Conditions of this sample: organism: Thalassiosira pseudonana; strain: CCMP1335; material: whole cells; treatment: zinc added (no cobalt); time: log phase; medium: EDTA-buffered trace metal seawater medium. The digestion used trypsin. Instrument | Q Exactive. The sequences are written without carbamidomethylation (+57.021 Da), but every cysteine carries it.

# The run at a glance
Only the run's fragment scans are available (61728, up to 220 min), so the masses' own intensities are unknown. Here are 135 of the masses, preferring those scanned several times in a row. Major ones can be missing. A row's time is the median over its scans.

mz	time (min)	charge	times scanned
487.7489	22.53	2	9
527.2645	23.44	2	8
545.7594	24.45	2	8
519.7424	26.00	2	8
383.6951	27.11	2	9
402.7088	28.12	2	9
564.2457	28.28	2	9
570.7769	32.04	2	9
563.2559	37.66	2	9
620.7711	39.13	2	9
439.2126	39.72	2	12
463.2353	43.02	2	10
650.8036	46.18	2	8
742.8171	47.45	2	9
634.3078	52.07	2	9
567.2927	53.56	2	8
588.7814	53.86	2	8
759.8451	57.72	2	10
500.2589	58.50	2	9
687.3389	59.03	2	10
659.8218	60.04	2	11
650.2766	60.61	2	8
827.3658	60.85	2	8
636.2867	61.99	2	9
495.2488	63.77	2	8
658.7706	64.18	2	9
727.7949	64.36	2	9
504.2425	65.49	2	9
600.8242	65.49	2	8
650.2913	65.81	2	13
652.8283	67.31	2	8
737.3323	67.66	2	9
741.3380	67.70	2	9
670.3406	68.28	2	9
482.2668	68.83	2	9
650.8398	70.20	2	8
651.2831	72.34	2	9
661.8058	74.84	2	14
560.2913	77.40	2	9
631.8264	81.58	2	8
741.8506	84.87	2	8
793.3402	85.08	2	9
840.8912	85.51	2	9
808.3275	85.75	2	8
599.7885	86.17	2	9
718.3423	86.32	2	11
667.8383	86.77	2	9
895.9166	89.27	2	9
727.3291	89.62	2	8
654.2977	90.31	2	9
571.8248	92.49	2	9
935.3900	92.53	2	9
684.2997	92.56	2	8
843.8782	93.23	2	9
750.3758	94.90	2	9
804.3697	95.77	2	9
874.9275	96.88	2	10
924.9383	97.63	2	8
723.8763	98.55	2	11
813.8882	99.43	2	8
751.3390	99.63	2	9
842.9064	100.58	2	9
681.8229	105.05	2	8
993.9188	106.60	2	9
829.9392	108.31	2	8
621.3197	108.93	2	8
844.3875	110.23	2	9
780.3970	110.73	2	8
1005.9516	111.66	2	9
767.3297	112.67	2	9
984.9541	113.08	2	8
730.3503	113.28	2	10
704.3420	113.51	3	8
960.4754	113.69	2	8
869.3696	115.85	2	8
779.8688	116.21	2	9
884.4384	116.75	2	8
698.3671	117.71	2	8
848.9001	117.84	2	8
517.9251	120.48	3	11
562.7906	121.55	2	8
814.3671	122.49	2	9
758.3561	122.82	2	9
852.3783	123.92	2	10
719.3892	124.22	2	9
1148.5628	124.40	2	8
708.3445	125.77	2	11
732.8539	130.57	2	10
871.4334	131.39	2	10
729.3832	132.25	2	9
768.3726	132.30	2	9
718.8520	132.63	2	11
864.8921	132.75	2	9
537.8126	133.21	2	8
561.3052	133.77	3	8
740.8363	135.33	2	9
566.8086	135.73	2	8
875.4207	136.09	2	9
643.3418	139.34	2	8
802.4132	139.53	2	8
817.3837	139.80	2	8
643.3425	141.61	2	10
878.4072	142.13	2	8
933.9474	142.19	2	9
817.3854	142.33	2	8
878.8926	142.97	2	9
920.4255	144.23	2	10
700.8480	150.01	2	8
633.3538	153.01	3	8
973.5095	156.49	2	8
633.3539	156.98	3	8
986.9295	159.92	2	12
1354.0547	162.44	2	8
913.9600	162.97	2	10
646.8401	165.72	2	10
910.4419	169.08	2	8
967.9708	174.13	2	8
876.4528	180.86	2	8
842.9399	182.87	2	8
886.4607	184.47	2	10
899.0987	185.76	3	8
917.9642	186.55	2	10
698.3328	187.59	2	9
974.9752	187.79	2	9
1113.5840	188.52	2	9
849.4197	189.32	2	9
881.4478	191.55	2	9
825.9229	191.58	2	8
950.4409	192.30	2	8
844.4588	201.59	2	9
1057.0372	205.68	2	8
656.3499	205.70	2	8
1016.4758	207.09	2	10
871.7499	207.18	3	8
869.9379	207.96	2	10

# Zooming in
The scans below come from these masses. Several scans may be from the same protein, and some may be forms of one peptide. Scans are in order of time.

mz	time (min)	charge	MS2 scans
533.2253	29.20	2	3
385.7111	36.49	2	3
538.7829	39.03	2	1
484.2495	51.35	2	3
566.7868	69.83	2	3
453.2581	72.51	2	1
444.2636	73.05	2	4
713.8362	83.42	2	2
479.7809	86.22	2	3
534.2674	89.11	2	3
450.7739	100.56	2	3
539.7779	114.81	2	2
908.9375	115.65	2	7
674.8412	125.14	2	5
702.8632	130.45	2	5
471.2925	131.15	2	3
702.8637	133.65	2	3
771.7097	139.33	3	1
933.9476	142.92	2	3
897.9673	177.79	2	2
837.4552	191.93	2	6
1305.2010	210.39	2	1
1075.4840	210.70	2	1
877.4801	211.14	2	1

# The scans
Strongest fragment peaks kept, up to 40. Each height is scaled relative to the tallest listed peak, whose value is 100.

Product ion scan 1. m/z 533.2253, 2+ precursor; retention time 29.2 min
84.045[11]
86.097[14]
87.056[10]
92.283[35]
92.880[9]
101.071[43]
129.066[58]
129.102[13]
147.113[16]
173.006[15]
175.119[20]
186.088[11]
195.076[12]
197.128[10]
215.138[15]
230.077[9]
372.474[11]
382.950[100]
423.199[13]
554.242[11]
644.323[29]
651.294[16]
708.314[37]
Peak assignments:
- 175.119: y1
- 423.199: y3
- 554.242: y4
- 651.294: y5
- 708.314: y6
- 129.066: b2
- 186.088: b3
- 101.071: a2
- 230.077: int(GGD)
Peptide: GAGGDGPMM[+15.9949]TR
Chance of being right: 0.60
Also possible: GAGGDGPM[+15.9949]MTR [0.40]
Positional isomers that this scan does not fully resolve.

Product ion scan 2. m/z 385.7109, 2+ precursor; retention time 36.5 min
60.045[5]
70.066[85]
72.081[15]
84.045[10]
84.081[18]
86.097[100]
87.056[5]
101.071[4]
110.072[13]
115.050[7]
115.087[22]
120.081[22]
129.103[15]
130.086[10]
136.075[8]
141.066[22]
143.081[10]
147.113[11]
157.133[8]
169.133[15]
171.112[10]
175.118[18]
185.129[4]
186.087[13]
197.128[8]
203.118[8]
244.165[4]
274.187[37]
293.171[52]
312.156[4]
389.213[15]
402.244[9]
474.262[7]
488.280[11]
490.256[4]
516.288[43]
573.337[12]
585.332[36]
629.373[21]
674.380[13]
Peak assignments:
- 175.118: y1
- 274.187: y2
- 389.213: y3
- 488.280: y4
- 585.332: y5
- 293.171: y5(2+)
- 115.050: b2
- 186.087: b3
- 87.056: a2
- 169.133: int(PV-CO)
- 197.128: int(PV)
- 312.156: int(PVD)
- 70.066: imm P
- 72.081: imm V
Peptide: GGAPVDVR
Chance of being right: 0.95

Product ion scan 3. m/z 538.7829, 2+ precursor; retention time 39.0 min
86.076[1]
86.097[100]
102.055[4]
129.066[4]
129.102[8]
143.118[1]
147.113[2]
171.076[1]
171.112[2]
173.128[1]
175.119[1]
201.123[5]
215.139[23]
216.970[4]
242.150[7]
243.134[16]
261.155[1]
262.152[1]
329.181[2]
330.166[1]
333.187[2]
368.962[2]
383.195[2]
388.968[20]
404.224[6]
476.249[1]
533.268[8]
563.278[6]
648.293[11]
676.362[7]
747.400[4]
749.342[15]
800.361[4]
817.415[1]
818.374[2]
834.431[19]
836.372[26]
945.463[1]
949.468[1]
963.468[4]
Peak assignments:
- 147.113: y1
- 261.155: y2
- 476.249: y4
- 563.278: y5
- 676.362: y6
- 747.400: y7
- 834.431: y8
- 963.468: y9
- 243.134: b2
- 330.166: b3
- 129.102: y1-H2O
- 945.463: y9-H2O
- 383.195: b4-H2O
- 215.139: a2
- 173.128: int(LS-CO)
- 201.123: int(LS)
- 86.097: imm L/I
- 102.055: imm E
Peptide: IESALSNTNK
Chance of being right: 0.99
Further peaks fit a co-eluting peptide: AGLSTDEAASR (2+, m/z 539.26): b2 129.066, y1 175.119, b3 242.150, y2 262.152, b4 329.181, y3 333.187, y4 404.224, y5 533.268, y6 648.293, y7 749.342, y8 836.372

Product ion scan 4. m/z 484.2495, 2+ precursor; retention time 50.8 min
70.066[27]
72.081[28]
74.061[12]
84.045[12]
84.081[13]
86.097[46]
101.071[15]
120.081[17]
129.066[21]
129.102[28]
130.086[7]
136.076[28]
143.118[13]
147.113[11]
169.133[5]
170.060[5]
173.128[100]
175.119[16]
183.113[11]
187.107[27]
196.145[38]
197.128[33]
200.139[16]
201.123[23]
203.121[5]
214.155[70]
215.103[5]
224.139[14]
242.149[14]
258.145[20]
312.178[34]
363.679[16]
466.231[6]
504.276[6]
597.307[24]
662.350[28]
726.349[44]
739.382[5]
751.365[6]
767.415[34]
Peak assignments:
- 147.113: y1
- 466.231: y4
- 726.349: y6
- 363.679: y6(2+)
- 242.149: b2
- 129.102: y1-H2O
- 130.086: y1-NH3
- 200.139: y2-H2O
- 201.123: y2-NH3
- 662.350: y6-CH4SO
- 224.139: b2-H2O
- 101.071: a1
- 214.155: a2
- 70.066: imm P
- 74.061: imm T
- 84.045: imm Q-NH3
- 84.081: imm K-NH3
- 86.097: imm L/I
- 136.076: imm Y
Peptide: QIPYTM[+15.9949]AK
Chance of being right: 0.90

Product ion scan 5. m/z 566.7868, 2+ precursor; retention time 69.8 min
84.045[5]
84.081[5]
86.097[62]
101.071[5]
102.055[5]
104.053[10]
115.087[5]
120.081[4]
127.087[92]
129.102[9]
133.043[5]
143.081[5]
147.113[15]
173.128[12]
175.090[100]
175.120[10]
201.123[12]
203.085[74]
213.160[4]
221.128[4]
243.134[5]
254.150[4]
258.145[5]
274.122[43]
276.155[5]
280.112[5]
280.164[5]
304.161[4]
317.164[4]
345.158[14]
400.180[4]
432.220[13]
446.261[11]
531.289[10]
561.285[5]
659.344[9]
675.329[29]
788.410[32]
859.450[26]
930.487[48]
Peak assignments:
- 147.113: y1
- 276.155: y2
- 446.261: y4
- 561.285: y5
- 675.329: y6
- 788.410: y7
- 859.450: y8
- 930.487: y9
- 203.085: b2
- 274.122: b3
- 345.158: b4
- 129.102: y1-H2O
- 258.145: y2-H2O
- 175.090: a2
- 317.164: a4
- 115.087: int(AA-CO)
- 143.081: int(AA)
- 400.180: int(NDAV)
- 84.045: imm E-H2O
- 84.081: imm K-NH3
- 86.097: imm L/I
- 102.055: imm E
- 104.053: imm M
Peptide: AMAAINDAVEK
Chance of being right: 0.99

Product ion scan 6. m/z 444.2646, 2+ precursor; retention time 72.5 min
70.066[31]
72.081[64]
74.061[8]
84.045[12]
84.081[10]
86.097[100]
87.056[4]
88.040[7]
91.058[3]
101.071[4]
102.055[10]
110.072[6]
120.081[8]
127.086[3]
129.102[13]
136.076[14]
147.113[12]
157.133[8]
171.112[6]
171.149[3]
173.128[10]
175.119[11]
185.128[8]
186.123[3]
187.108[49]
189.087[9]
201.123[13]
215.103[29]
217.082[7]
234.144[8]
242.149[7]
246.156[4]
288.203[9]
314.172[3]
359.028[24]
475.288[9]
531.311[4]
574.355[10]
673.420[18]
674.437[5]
Peak assignments:
- 147.113: y1
- 234.144: y2
- 475.288: y5
- 574.355: y6
- 673.420: y7
- 215.103: b2
- 314.172: b3
- 129.102: y1-H2O
- 201.123: y4-NH3(2+)
- 88.040: a1
- 187.108: a2
- 157.133: int(AL-CO)
- 185.128: int(AL)
- 242.149: int(GAL)
- 72.081: imm V
- 84.081: imm K-NH3
- 86.097: imm L/I
Peptide: DVVVGALSK
Chance of being right: 0.99

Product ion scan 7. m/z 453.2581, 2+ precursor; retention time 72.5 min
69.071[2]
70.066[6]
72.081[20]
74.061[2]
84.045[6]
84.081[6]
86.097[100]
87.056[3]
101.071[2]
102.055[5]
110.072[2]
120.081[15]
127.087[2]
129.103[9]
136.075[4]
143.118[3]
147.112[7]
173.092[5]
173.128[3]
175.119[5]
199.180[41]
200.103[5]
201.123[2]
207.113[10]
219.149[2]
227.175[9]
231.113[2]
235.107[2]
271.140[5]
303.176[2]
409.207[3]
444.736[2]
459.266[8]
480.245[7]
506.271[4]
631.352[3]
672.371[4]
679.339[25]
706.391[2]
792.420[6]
Peak assignments:
- 147.112: y1
- 409.207: y3
- 480.245: y4
- 679.339: y6
- 792.420: y7
- 227.175: b2
- 129.103: y1-H2O
- 199.180: a2
- 200.103: int(AQ)
- 271.140: int(AQA)
- 84.045: imm Q-NH3
- 84.081: imm K-NH3
- 86.097: imm L/I
- 101.071: imm Q
- 120.081: imm F
Peptide: IIAQAFDK
Chance of being right: 0.95

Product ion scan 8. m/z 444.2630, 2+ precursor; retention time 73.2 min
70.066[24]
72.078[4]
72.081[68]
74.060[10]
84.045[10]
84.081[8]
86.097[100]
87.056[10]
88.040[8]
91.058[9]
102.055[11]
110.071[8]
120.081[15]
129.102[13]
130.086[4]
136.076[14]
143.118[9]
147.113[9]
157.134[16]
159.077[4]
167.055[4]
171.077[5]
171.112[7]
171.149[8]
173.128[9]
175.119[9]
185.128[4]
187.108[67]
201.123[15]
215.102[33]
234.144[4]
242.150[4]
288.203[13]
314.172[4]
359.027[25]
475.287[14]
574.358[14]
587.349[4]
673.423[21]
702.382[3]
Same precursor as scan 6. Recurring here: scan 6's b2, b3, y1, y2, y5, y6 and y7.
Peak assignments:
- 147.113: y1
- 234.144: y2
- 475.287: y5
- 574.358: y6
- 673.423: y7
- 215.102: b2
- 314.172: b3
- 129.102: y1-H2O
- 130.086: y1-NH3
- 201.123: y4-NH3(2+)
- 88.040: a1
- 187.108: a2
- 157.134: int(AL-CO)
- 185.128: int(AL)
- 242.150: int(GAL)
- 72.081: imm V
- 84.081: imm K-NH3
- 86.097: imm L/I
Peptide: DVVVGALSK
Chance of being right: 0.99

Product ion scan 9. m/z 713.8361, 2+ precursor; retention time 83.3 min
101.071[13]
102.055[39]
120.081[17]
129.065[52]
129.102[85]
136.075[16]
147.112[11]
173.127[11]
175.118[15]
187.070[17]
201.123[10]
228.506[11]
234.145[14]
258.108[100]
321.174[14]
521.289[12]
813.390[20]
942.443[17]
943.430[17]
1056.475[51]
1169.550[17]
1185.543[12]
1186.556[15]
Peak assignments:
- 147.112: y1
- 234.145: y2
- 321.174: y3
- 521.289: y5
- 813.390: y7
- 942.443: y8
- 1056.475: y9
- 1169.550: y10
- 129.065: b2
- 258.108: b3
- 129.102: y1-H2O
- 101.071: a2
- 173.127: int(SL-CO)
- 187.070: int(GE)
- 201.123: int(SL)
- 102.055: imm E
- 136.075: imm Y
Peptide: AGELNEEYSLSSK
Chance of being right: 0.99

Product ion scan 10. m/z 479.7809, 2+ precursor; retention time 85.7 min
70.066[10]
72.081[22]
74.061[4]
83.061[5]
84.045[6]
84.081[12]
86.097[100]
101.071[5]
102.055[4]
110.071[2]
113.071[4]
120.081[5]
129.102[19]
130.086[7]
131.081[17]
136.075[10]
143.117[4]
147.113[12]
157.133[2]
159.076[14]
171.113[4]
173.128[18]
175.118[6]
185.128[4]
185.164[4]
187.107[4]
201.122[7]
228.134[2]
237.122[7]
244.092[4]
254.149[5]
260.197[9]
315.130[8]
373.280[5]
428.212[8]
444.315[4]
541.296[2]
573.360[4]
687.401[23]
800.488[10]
Peak assignments:
- 147.113: y1
- 260.197: y2
- 373.280: y3
- 444.315: y4
- 573.360: y5
- 687.401: y6
- 800.488: y7
- 159.076: b2
- 129.102: y1-H2O
- 130.086: y1-NH3
- 254.149: b3-H2O
- 131.081: a2
- 157.133: int(AI-CO)
- 173.128: int(SI-CO)
- 185.128: int(AI)
- 201.122: int(SI)
- 228.134: int(IN)
- 244.092: int(NE)
- 315.130: int(NEA)
- 428.212: int(INEA)
- 84.045: imm E-H2O
- 84.081: imm K-NH3
- 86.097: imm L/I
- 102.055: imm E
Peptide: ASINEAILK
Chance of being right: 0.99

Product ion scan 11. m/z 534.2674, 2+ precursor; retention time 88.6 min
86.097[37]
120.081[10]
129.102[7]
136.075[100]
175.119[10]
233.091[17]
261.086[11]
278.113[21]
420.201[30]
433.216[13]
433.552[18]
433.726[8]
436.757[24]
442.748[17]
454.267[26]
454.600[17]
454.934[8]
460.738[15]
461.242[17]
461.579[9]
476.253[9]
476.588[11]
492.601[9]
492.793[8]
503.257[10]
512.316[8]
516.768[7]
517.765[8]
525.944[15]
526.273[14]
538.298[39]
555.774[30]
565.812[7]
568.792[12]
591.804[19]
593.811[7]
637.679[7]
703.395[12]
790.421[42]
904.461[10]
Peak assignments:
- 175.119: y1
- 420.201: y4
- 703.395: y7
- 790.421: y8
- 904.461: y9
- 278.113: b2
- 261.086: b2-NH3
- 86.097: imm L/I
- 136.075: imm Y
Peptide: YNSGLIGGMR
Chance of being right: 0.99

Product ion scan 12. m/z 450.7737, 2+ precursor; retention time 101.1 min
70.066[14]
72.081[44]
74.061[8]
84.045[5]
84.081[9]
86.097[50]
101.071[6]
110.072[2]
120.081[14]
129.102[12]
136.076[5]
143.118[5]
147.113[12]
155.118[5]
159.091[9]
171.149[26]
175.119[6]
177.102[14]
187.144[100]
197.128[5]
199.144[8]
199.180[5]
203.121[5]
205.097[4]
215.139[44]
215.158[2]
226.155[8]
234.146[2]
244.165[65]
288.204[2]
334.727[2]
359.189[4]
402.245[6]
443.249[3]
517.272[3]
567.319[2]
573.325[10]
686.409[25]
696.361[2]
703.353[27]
Peak assignments:
- 147.113: y1
- 244.165: y2
- 359.189: y3
- 573.325: y5
- 686.409: y6
- 215.139: b2
- 129.102: y1-H2O
- 226.155: y2-H2O
- 197.128: b2-H2O
- 74.061: a1
- 187.144: a2
- 443.249: int(LTLD)
- 70.066: imm P
- 84.081: imm K-NH3
- 86.097: imm L/I
Peptide: TLLTLDPK
Chance of being right: 0.99

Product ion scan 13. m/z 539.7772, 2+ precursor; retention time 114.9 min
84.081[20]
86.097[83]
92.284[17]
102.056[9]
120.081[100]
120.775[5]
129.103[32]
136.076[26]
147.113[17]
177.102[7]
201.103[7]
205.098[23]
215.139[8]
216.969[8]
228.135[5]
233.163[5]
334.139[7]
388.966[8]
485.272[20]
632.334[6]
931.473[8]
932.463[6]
Peak assignments:
- 147.113: y1
- 485.272: y5
- 632.334: y6
- 931.473: y9
- 205.098: b2
- 334.139: b3
- 932.463: b9
- 129.103: y1-H2O
- 177.102: a2
- 84.081: imm K-NH3
- 86.097: imm L/I
- 102.056: imm E
- 120.081: imm F
Peptide: FGELFPGPSK
Chance of being right: 0.75

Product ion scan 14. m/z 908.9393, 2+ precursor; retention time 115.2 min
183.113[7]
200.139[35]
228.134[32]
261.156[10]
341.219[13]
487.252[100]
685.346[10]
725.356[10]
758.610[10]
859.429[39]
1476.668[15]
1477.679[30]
Peak assignments:
- 261.156: y2
- 487.252: y4
- 859.429: y7
- 1476.668: y13
- 228.134: b2
- 341.219: b3
- 685.346: b6
- 200.139: a2
Peptide: NLLTNEDGTPFQPENK
Chance of being right: 0.90

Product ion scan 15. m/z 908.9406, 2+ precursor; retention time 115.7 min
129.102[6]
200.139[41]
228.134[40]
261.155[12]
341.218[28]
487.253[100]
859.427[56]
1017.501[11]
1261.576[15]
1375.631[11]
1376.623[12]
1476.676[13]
The same precursor as scan 14 and at about the same time. The peaks in common include scan 14's b2, b3, y2, y4, y7 and y13.
Peak assignments:
- 261.155: y2
- 487.253: y4
- 859.427: y7
- 1017.501: y9
- 1261.576: y11
- 1375.631: y12
- 1476.676: y13
- 228.134: b2
- 341.218: b3
- 129.102: y1-H2O
- 200.139: a2
- 1376.623: y12 isotope
Peptide: NLLTNEDGTPFQPENK
Chance of being right: 0.99

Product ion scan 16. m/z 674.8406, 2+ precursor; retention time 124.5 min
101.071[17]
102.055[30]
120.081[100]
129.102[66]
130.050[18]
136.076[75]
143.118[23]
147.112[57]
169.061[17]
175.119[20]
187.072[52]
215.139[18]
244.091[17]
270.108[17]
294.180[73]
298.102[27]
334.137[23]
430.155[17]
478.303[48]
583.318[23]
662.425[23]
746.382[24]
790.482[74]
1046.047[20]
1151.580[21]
Peak assignments:
- 147.112: y1
- 294.180: y2
- 478.303: y4
- 662.425: y6
- 790.482: y8
- 187.072: b2
- 129.102: y1-H2O
- 169.061: b2-H2O
- 298.102: b3-H2O
- 102.055: a1
- 244.091: int(DQ)
- 430.155: int(GEDQ)
- 101.071: imm Q
- 120.081: imm F
Peptide: EGEDQGAAIALFK
Chance of being right: 0.99

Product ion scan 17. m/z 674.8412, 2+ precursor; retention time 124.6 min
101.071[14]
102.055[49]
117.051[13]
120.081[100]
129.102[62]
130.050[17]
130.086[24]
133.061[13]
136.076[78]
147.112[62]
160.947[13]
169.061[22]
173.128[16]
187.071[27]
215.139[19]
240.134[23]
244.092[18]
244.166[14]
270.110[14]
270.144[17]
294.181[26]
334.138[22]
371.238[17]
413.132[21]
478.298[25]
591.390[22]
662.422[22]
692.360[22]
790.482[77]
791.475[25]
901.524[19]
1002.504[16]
Same precursor as scan 16 and at about the same time. Shared peaks include that scan's b2, y1, y2, y4, y6 and y8.
Peak assignments:
- 147.112: y1
- 294.181: y2
- 478.298: y4
- 591.390: y5
- 662.422: y6
- 790.482: y8
- 187.071: b2
- 129.102: y1-H2O
- 130.086: y1-NH3
- 169.061: b2-H2O
- 413.132: b4-H2O
- 102.055: a1
- 244.092: int(DQ)
- 101.071: imm Q
- 120.081: imm F
Peptide: EGEDQGAAIALFK
Chance of being right: 0.99

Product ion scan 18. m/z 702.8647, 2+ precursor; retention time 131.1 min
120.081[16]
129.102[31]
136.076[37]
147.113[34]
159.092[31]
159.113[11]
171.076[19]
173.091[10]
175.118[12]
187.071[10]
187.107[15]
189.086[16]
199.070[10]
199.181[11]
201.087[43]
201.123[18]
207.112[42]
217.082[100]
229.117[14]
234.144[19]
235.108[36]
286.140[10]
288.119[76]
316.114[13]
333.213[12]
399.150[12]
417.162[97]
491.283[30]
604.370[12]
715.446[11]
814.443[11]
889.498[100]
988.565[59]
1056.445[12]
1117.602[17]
Peak assignments:
- 147.113: y1
- 234.144: y2
- 333.213: y3
- 491.283: y5
- 604.370: y6
- 889.498: y9
- 988.565: y10
- 1117.602: y11
- 217.082: b2
- 288.119: b3
- 417.162: b4
- 129.102: y1-H2O
- 199.070: b2-H2O
- 399.150: b4-H2O
- 189.086: a2
- 159.113: int(VS-CO)
- 173.091: int(AE-CO)
- 187.071: int(DA)
- 187.107: int(VS)
- 201.087: int(AE)
- 201.123: int(LS)
- 229.117: int(EV)
- 286.140: int(EVG)
- 316.114: int(DAE)
Peptide: TDAEVGEVLSAVSK
Chance of being right: 0.99

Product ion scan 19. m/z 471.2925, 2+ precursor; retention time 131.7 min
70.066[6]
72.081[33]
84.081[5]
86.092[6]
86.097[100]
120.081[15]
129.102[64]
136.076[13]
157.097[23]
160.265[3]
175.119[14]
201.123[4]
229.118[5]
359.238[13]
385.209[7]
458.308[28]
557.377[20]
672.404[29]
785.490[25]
Peak assignments:
- 175.119: y1
- 359.238: y3
- 458.308: y4
- 557.377: y5
- 672.404: y6
- 785.490: y7
- 157.097: b2
- 385.209: b4
- 129.102: a2
- 201.123: int(LD-CO)
- 229.118: int(LD)
- 72.081: imm V
- 86.097: imm L/I
Peptide: GVLDVVAIR
Chance of being right: 0.99

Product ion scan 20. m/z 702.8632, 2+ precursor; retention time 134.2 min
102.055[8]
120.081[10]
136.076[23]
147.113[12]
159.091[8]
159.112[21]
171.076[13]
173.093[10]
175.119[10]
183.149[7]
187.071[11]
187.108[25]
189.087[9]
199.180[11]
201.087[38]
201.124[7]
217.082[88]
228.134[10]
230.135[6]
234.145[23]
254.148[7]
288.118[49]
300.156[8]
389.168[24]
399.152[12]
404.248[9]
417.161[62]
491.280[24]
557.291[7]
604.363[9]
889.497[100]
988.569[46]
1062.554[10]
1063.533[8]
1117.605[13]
The same precursor as scan 18, but 3 min later. The peaks in common include that scan's b4, y1, y2, y5, y6, y9, y10 and y11.
Peak assignments:
- 147.113: y1
- 234.145: y2
- 404.248: y4
- 491.280: y5
- 604.363: y6
- 889.497: y9
- 988.569: y10
- 1117.605: y11
- 217.082: b2
- 288.118: b3
- 417.161: b4
- 399.152: b4-H2O
- 189.087: a2
- 389.168: a4
- 159.112: int(VS-CO)
- 173.093: int(AE-CO)
- 187.071: int(DA)
- 187.108: int(VS)
- 201.087: int(AE)
- 201.124: int(LS)
- 300.156: int(AEV)
- 102.055: imm E
Peptide: TDAEVGEVLSAVSK
Chance of being right: 0.99

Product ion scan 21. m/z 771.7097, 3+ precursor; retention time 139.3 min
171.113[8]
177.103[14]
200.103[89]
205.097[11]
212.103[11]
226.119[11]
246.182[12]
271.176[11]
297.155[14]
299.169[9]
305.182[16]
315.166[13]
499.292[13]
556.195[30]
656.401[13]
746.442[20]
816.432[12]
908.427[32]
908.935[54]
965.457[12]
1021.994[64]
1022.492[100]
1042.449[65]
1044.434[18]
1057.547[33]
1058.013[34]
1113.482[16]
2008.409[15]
Peak assignments:
- 246.182: y2
- 656.401: y6
- 816.432: y7
- 908.427: y16(2+)
- 1021.994: y19(2+)
- 200.103: b3
- 908.935: y16(2+) isotope
- 1022.492: y19(2+) isotope
Peptide: GAAAGGICCSITHGALCPVDVVK
Chance of being right: 0.90

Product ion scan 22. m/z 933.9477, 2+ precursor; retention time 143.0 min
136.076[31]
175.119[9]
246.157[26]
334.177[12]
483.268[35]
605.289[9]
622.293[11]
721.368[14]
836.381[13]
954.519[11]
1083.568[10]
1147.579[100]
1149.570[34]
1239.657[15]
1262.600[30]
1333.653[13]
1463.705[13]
Peak assignments:
- 175.119: y1
- 246.157: y2
- 622.293: y6
- 721.368: y7
- 836.381: y8
- 1147.579: y11
- 1262.600: y12
- 1333.653: y13
- 334.177: b3
- 605.289: b6
- 136.076: imm Y
Peptide: LGYAEADPTLDVGGFDAR
Chance of being right: 0.99

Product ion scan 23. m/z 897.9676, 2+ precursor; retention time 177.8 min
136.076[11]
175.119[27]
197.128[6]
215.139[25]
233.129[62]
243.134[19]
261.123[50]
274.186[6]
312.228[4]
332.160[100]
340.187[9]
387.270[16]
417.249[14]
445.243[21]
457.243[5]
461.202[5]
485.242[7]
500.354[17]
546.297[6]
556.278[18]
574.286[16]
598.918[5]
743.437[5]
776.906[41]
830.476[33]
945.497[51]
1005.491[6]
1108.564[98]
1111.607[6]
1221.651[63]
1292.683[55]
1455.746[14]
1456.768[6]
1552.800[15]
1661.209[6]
Peak assignments:
- 175.119: y1
- 274.186: y2
- 387.270: y3
- 500.354: y4
- 743.437: y6
- 830.476: y7
- 945.497: y8
- 1108.564: y9
- 1221.651: y10
- 1292.683: y11
- 1455.746: y12
- 1552.800: y13
- 776.906: y13(2+)
- 243.134: b2
- 340.187: b3
- 574.286: b5
- 485.242: b4-H2O
- 556.278: b5-H2O
- 215.139: a2
- 233.129: int(PY-CO)
- 261.123: int(PY)
- 332.160: int(PYA)
- 445.243: int(LPYA)
- 136.076: imm Y
Peptide: ELPYALYDSQDILVR
Chance of being right: 0.99

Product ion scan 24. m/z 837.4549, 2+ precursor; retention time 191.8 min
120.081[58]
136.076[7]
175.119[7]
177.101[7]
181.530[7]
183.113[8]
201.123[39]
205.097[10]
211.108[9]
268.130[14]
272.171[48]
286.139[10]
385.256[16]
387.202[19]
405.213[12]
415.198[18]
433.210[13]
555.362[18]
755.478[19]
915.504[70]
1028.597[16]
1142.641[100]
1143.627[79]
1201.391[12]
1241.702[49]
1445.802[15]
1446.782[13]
Peak assignments:
- 175.119: y1
- 272.171: y2
- 385.256: y3
- 555.362: y5
- 755.478: y7
- 915.504: y8
- 1028.597: y9
- 1142.641: y10
- 1241.702: y11
- 1445.802: y13
- 286.139: b3
- 433.210: b4
- 211.108: b2-H2O
- 268.130: b3-H2O
- 415.198: b4-H2O
- 201.123: a2
- 405.213: a4
- 177.101: int(GF-CO)
- 205.097: int(GF)
- 120.081: imm F
Peptide: EVGFVNLCTVGLLPR
Chance of being right: 0.90
Also possible: EVGFVNLCTVGLIPR [0.05]
These differ only by I and L, which have the same mass.

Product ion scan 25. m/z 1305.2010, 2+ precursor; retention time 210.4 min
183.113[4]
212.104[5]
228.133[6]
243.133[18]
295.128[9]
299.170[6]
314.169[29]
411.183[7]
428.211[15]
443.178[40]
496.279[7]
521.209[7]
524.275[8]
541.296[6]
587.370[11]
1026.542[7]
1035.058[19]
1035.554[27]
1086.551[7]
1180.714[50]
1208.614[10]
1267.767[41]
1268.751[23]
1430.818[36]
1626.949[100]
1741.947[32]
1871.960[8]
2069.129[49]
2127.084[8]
Peak assignments:
- 587.370: y4
- 1180.714: y10
- 1267.767: y11
- 1430.818: y12
- 1626.949: y14
- 1741.947: y15
- 2069.129: y18
- 1035.058: y18(2+)
- 243.133: b2
- 314.169: b3
- 541.296: b5
- 1026.542: y18-NH3(2+)
- 524.275: b5-NH3
- 212.104: int(NP)
- 228.133: int(LN)
- 299.170: int(ALN)
- 428.211: int(EALN)
- 443.178: int(PTED)
- 1035.554: y18(2+) isotope
Peptide: LEALNPTEDPVYSPLLNGVWILR
Chance of being right: 0.90

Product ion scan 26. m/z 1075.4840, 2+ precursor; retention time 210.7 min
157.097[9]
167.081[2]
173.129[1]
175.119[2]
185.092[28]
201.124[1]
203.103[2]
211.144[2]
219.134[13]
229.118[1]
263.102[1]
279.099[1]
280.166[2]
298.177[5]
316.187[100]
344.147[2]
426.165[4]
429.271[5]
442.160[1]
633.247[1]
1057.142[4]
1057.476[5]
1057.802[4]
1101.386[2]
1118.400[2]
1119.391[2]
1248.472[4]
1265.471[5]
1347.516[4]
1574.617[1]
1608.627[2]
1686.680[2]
Peak assignments:
- 219.134: y2
- 316.187: y3
- 429.271: y4
- 263.102: b2
- 426.165: b3
- 1118.400: b9
- 1265.471: b10
- 1608.627: b13
- 201.124: y2-H2O
- 298.177: y3-H2O
- 1101.386: b9-NH3
- 1347.516: b11-NH3
- 157.097: int(PS-CO)
- 167.081: int(PS-H2O)
- 185.092: int(PS)
- 211.144: int(LP)
- 229.118: int(VE)
- 279.099: int(DY)
- 344.147: int(VED)
- 442.160: int(DYY)
Peptide: FDYYDENGNFVEDLLPSL
Chance of being right: 0.90

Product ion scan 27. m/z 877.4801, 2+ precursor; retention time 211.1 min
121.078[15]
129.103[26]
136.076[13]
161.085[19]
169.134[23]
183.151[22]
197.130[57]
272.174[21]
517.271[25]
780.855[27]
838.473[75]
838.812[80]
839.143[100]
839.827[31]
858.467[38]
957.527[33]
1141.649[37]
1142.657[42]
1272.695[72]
Peak assignments:
- 272.174: y2
- 517.271: y5
- 858.467: y8
- 957.527: y9
- 1141.649: y11
- 1272.695: y12
- 1142.657: y11 isotope
Peptide: DGLPVMALVELVSSAPR
Chance of being right: 0.90

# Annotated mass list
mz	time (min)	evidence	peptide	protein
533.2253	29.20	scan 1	GAGGDGPMM[+15.9949]TR (site uncertain)	PTP1
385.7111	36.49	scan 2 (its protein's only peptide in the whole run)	GGAPVDVR	AAA+ ATPase domain-containing protein (A0AAD3HDU8) (rests on one peptide)
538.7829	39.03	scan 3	IESALSNTNK	Uncharacterized protein (B8LCK9)
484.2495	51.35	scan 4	QIPYTM[+15.9949]AK	PTP1
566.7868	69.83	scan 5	AMAAINDAVEK	Uncharacterized protein (B8LCK9)
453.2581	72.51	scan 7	IIAQAFDK	Uncharacterized protein (B8C4T7)
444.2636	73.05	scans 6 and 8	DVVVGALSK	Homoserine dehydrogenase (B8C240)
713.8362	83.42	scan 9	AGELNEEYSLSSK	Uncharacterized protein (B8LCK9)
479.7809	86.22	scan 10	ASINEAILK	phosphatidyl-N-methylethanolamine N-methyltransferase (B5YMK1)
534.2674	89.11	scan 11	YNSGLIGGMR	PTP1
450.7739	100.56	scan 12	TLLTLDPK	RS9
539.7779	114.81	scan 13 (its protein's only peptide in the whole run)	FGELFPGPSK (uncertain)	Magnesium protoporphyrin IX methyltransferase (B8BW15), if the peptide is right (rests on one peptide)
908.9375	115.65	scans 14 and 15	NLLTNEDGTPFQPENK	CENP-V/GFA domain-containing protein (B8C0A2)
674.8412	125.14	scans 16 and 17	EGEDQGAAIALFK	CENP-V/GFA domain-containing protein (B8C0A2)
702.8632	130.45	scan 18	TDAEVGEVLSAVSK	Uncharacterized protein (B8LCK9)
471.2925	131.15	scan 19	GVLDVVAIR	Uncharacterized protein (B8C4T7)
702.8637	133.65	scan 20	TDAEVGEVLSAVSK	Uncharacterized protein (B8LCK9)
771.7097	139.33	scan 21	GAAAGGICCSITHGALCPVDVVK	PTP1
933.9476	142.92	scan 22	LGYAEADPTLDVGGFDAR	Homoserine dehydrogenase (B8C240)
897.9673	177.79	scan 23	ELPYALYDSQDILVR	Limiting CO2-inducible protein B/C beta carbonyic anhydrase domain-containing protein (B8LE18)
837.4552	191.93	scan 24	EVGFVNLCTVGLLPR	PTP1
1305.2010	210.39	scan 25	LEALNPTEDPVYSPLLNGVWILR	phosphatidyl-N-methylethanolamine N-methyltransferase (B5YMK1)
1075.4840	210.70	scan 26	FDYYDENGNFVEDLLPSL	Limiting CO2-inducible protein B/C beta carbonyic anhydrase domain-containing protein (B8LE18)
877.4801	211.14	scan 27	DGLPVMALVELVSSAPR	V-type h-atpase subunit (B8C360)

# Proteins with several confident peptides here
- Scans 1, 4, 11, 21 and 24: 5 peptides of Phosphate transport protein (PTP1, B8BVT0, Thalassiosira pseudonana). These scans cover residues 7-29, 39-48, 167-174, 234-244 and 251-265 of its 301 residues.
- Scans 3, 5, 9, 18 and 20: 4 peptides of Uncharacterized protein (THAPSDRAFT_10417, B8LCK9, Thalassiosira pseudonana). These scans cover residues 90-103, 150-159 and 192-215 of its 219 residues.
- Scans 6, 8 and 22: 2 peptides of Homoserine dehydrogenase (THAPSDRAFT_40655, B8C240, Thalassiosira pseudonana). These scans cover residues 93-101 and 193-210 of its 435 residues.
- Scans 7 and 19: 2 peptides of Uncharacterized protein (THAPSDRAFT_6610, B8C4T7, Thalassiosira pseudonana). These scans cover residues 197-204 and 305-313 of its 590 residues.
- Scans 10 and 25: 2 peptides of phosphatidyl-N-methylethanolamine N-methyltransferase (THAPS_6817, B5YMK1, Thalassiosira pseudonana). These scans cover residues 109-140 of its 526 residues.
- Scans 14, 15, 16 and 17: 2 peptides of CENP-V/GFA domain-containing protein (THAPSDRAFT_4783, B8C0A2, Thalassiosira pseudonana). These scans cover residues 53-65 and 120-135 of its 200 residues.
- Scans 23 and 26: 2 peptides of Limiting CO2-inducible protein B/C beta carbonyic anhydrase domain-containing protein (THAPSDRAFT_bd1766, B8LE18, Thalassiosira pseudonana). These scans cover residues 342-356 and 393-410 of its 410 residues.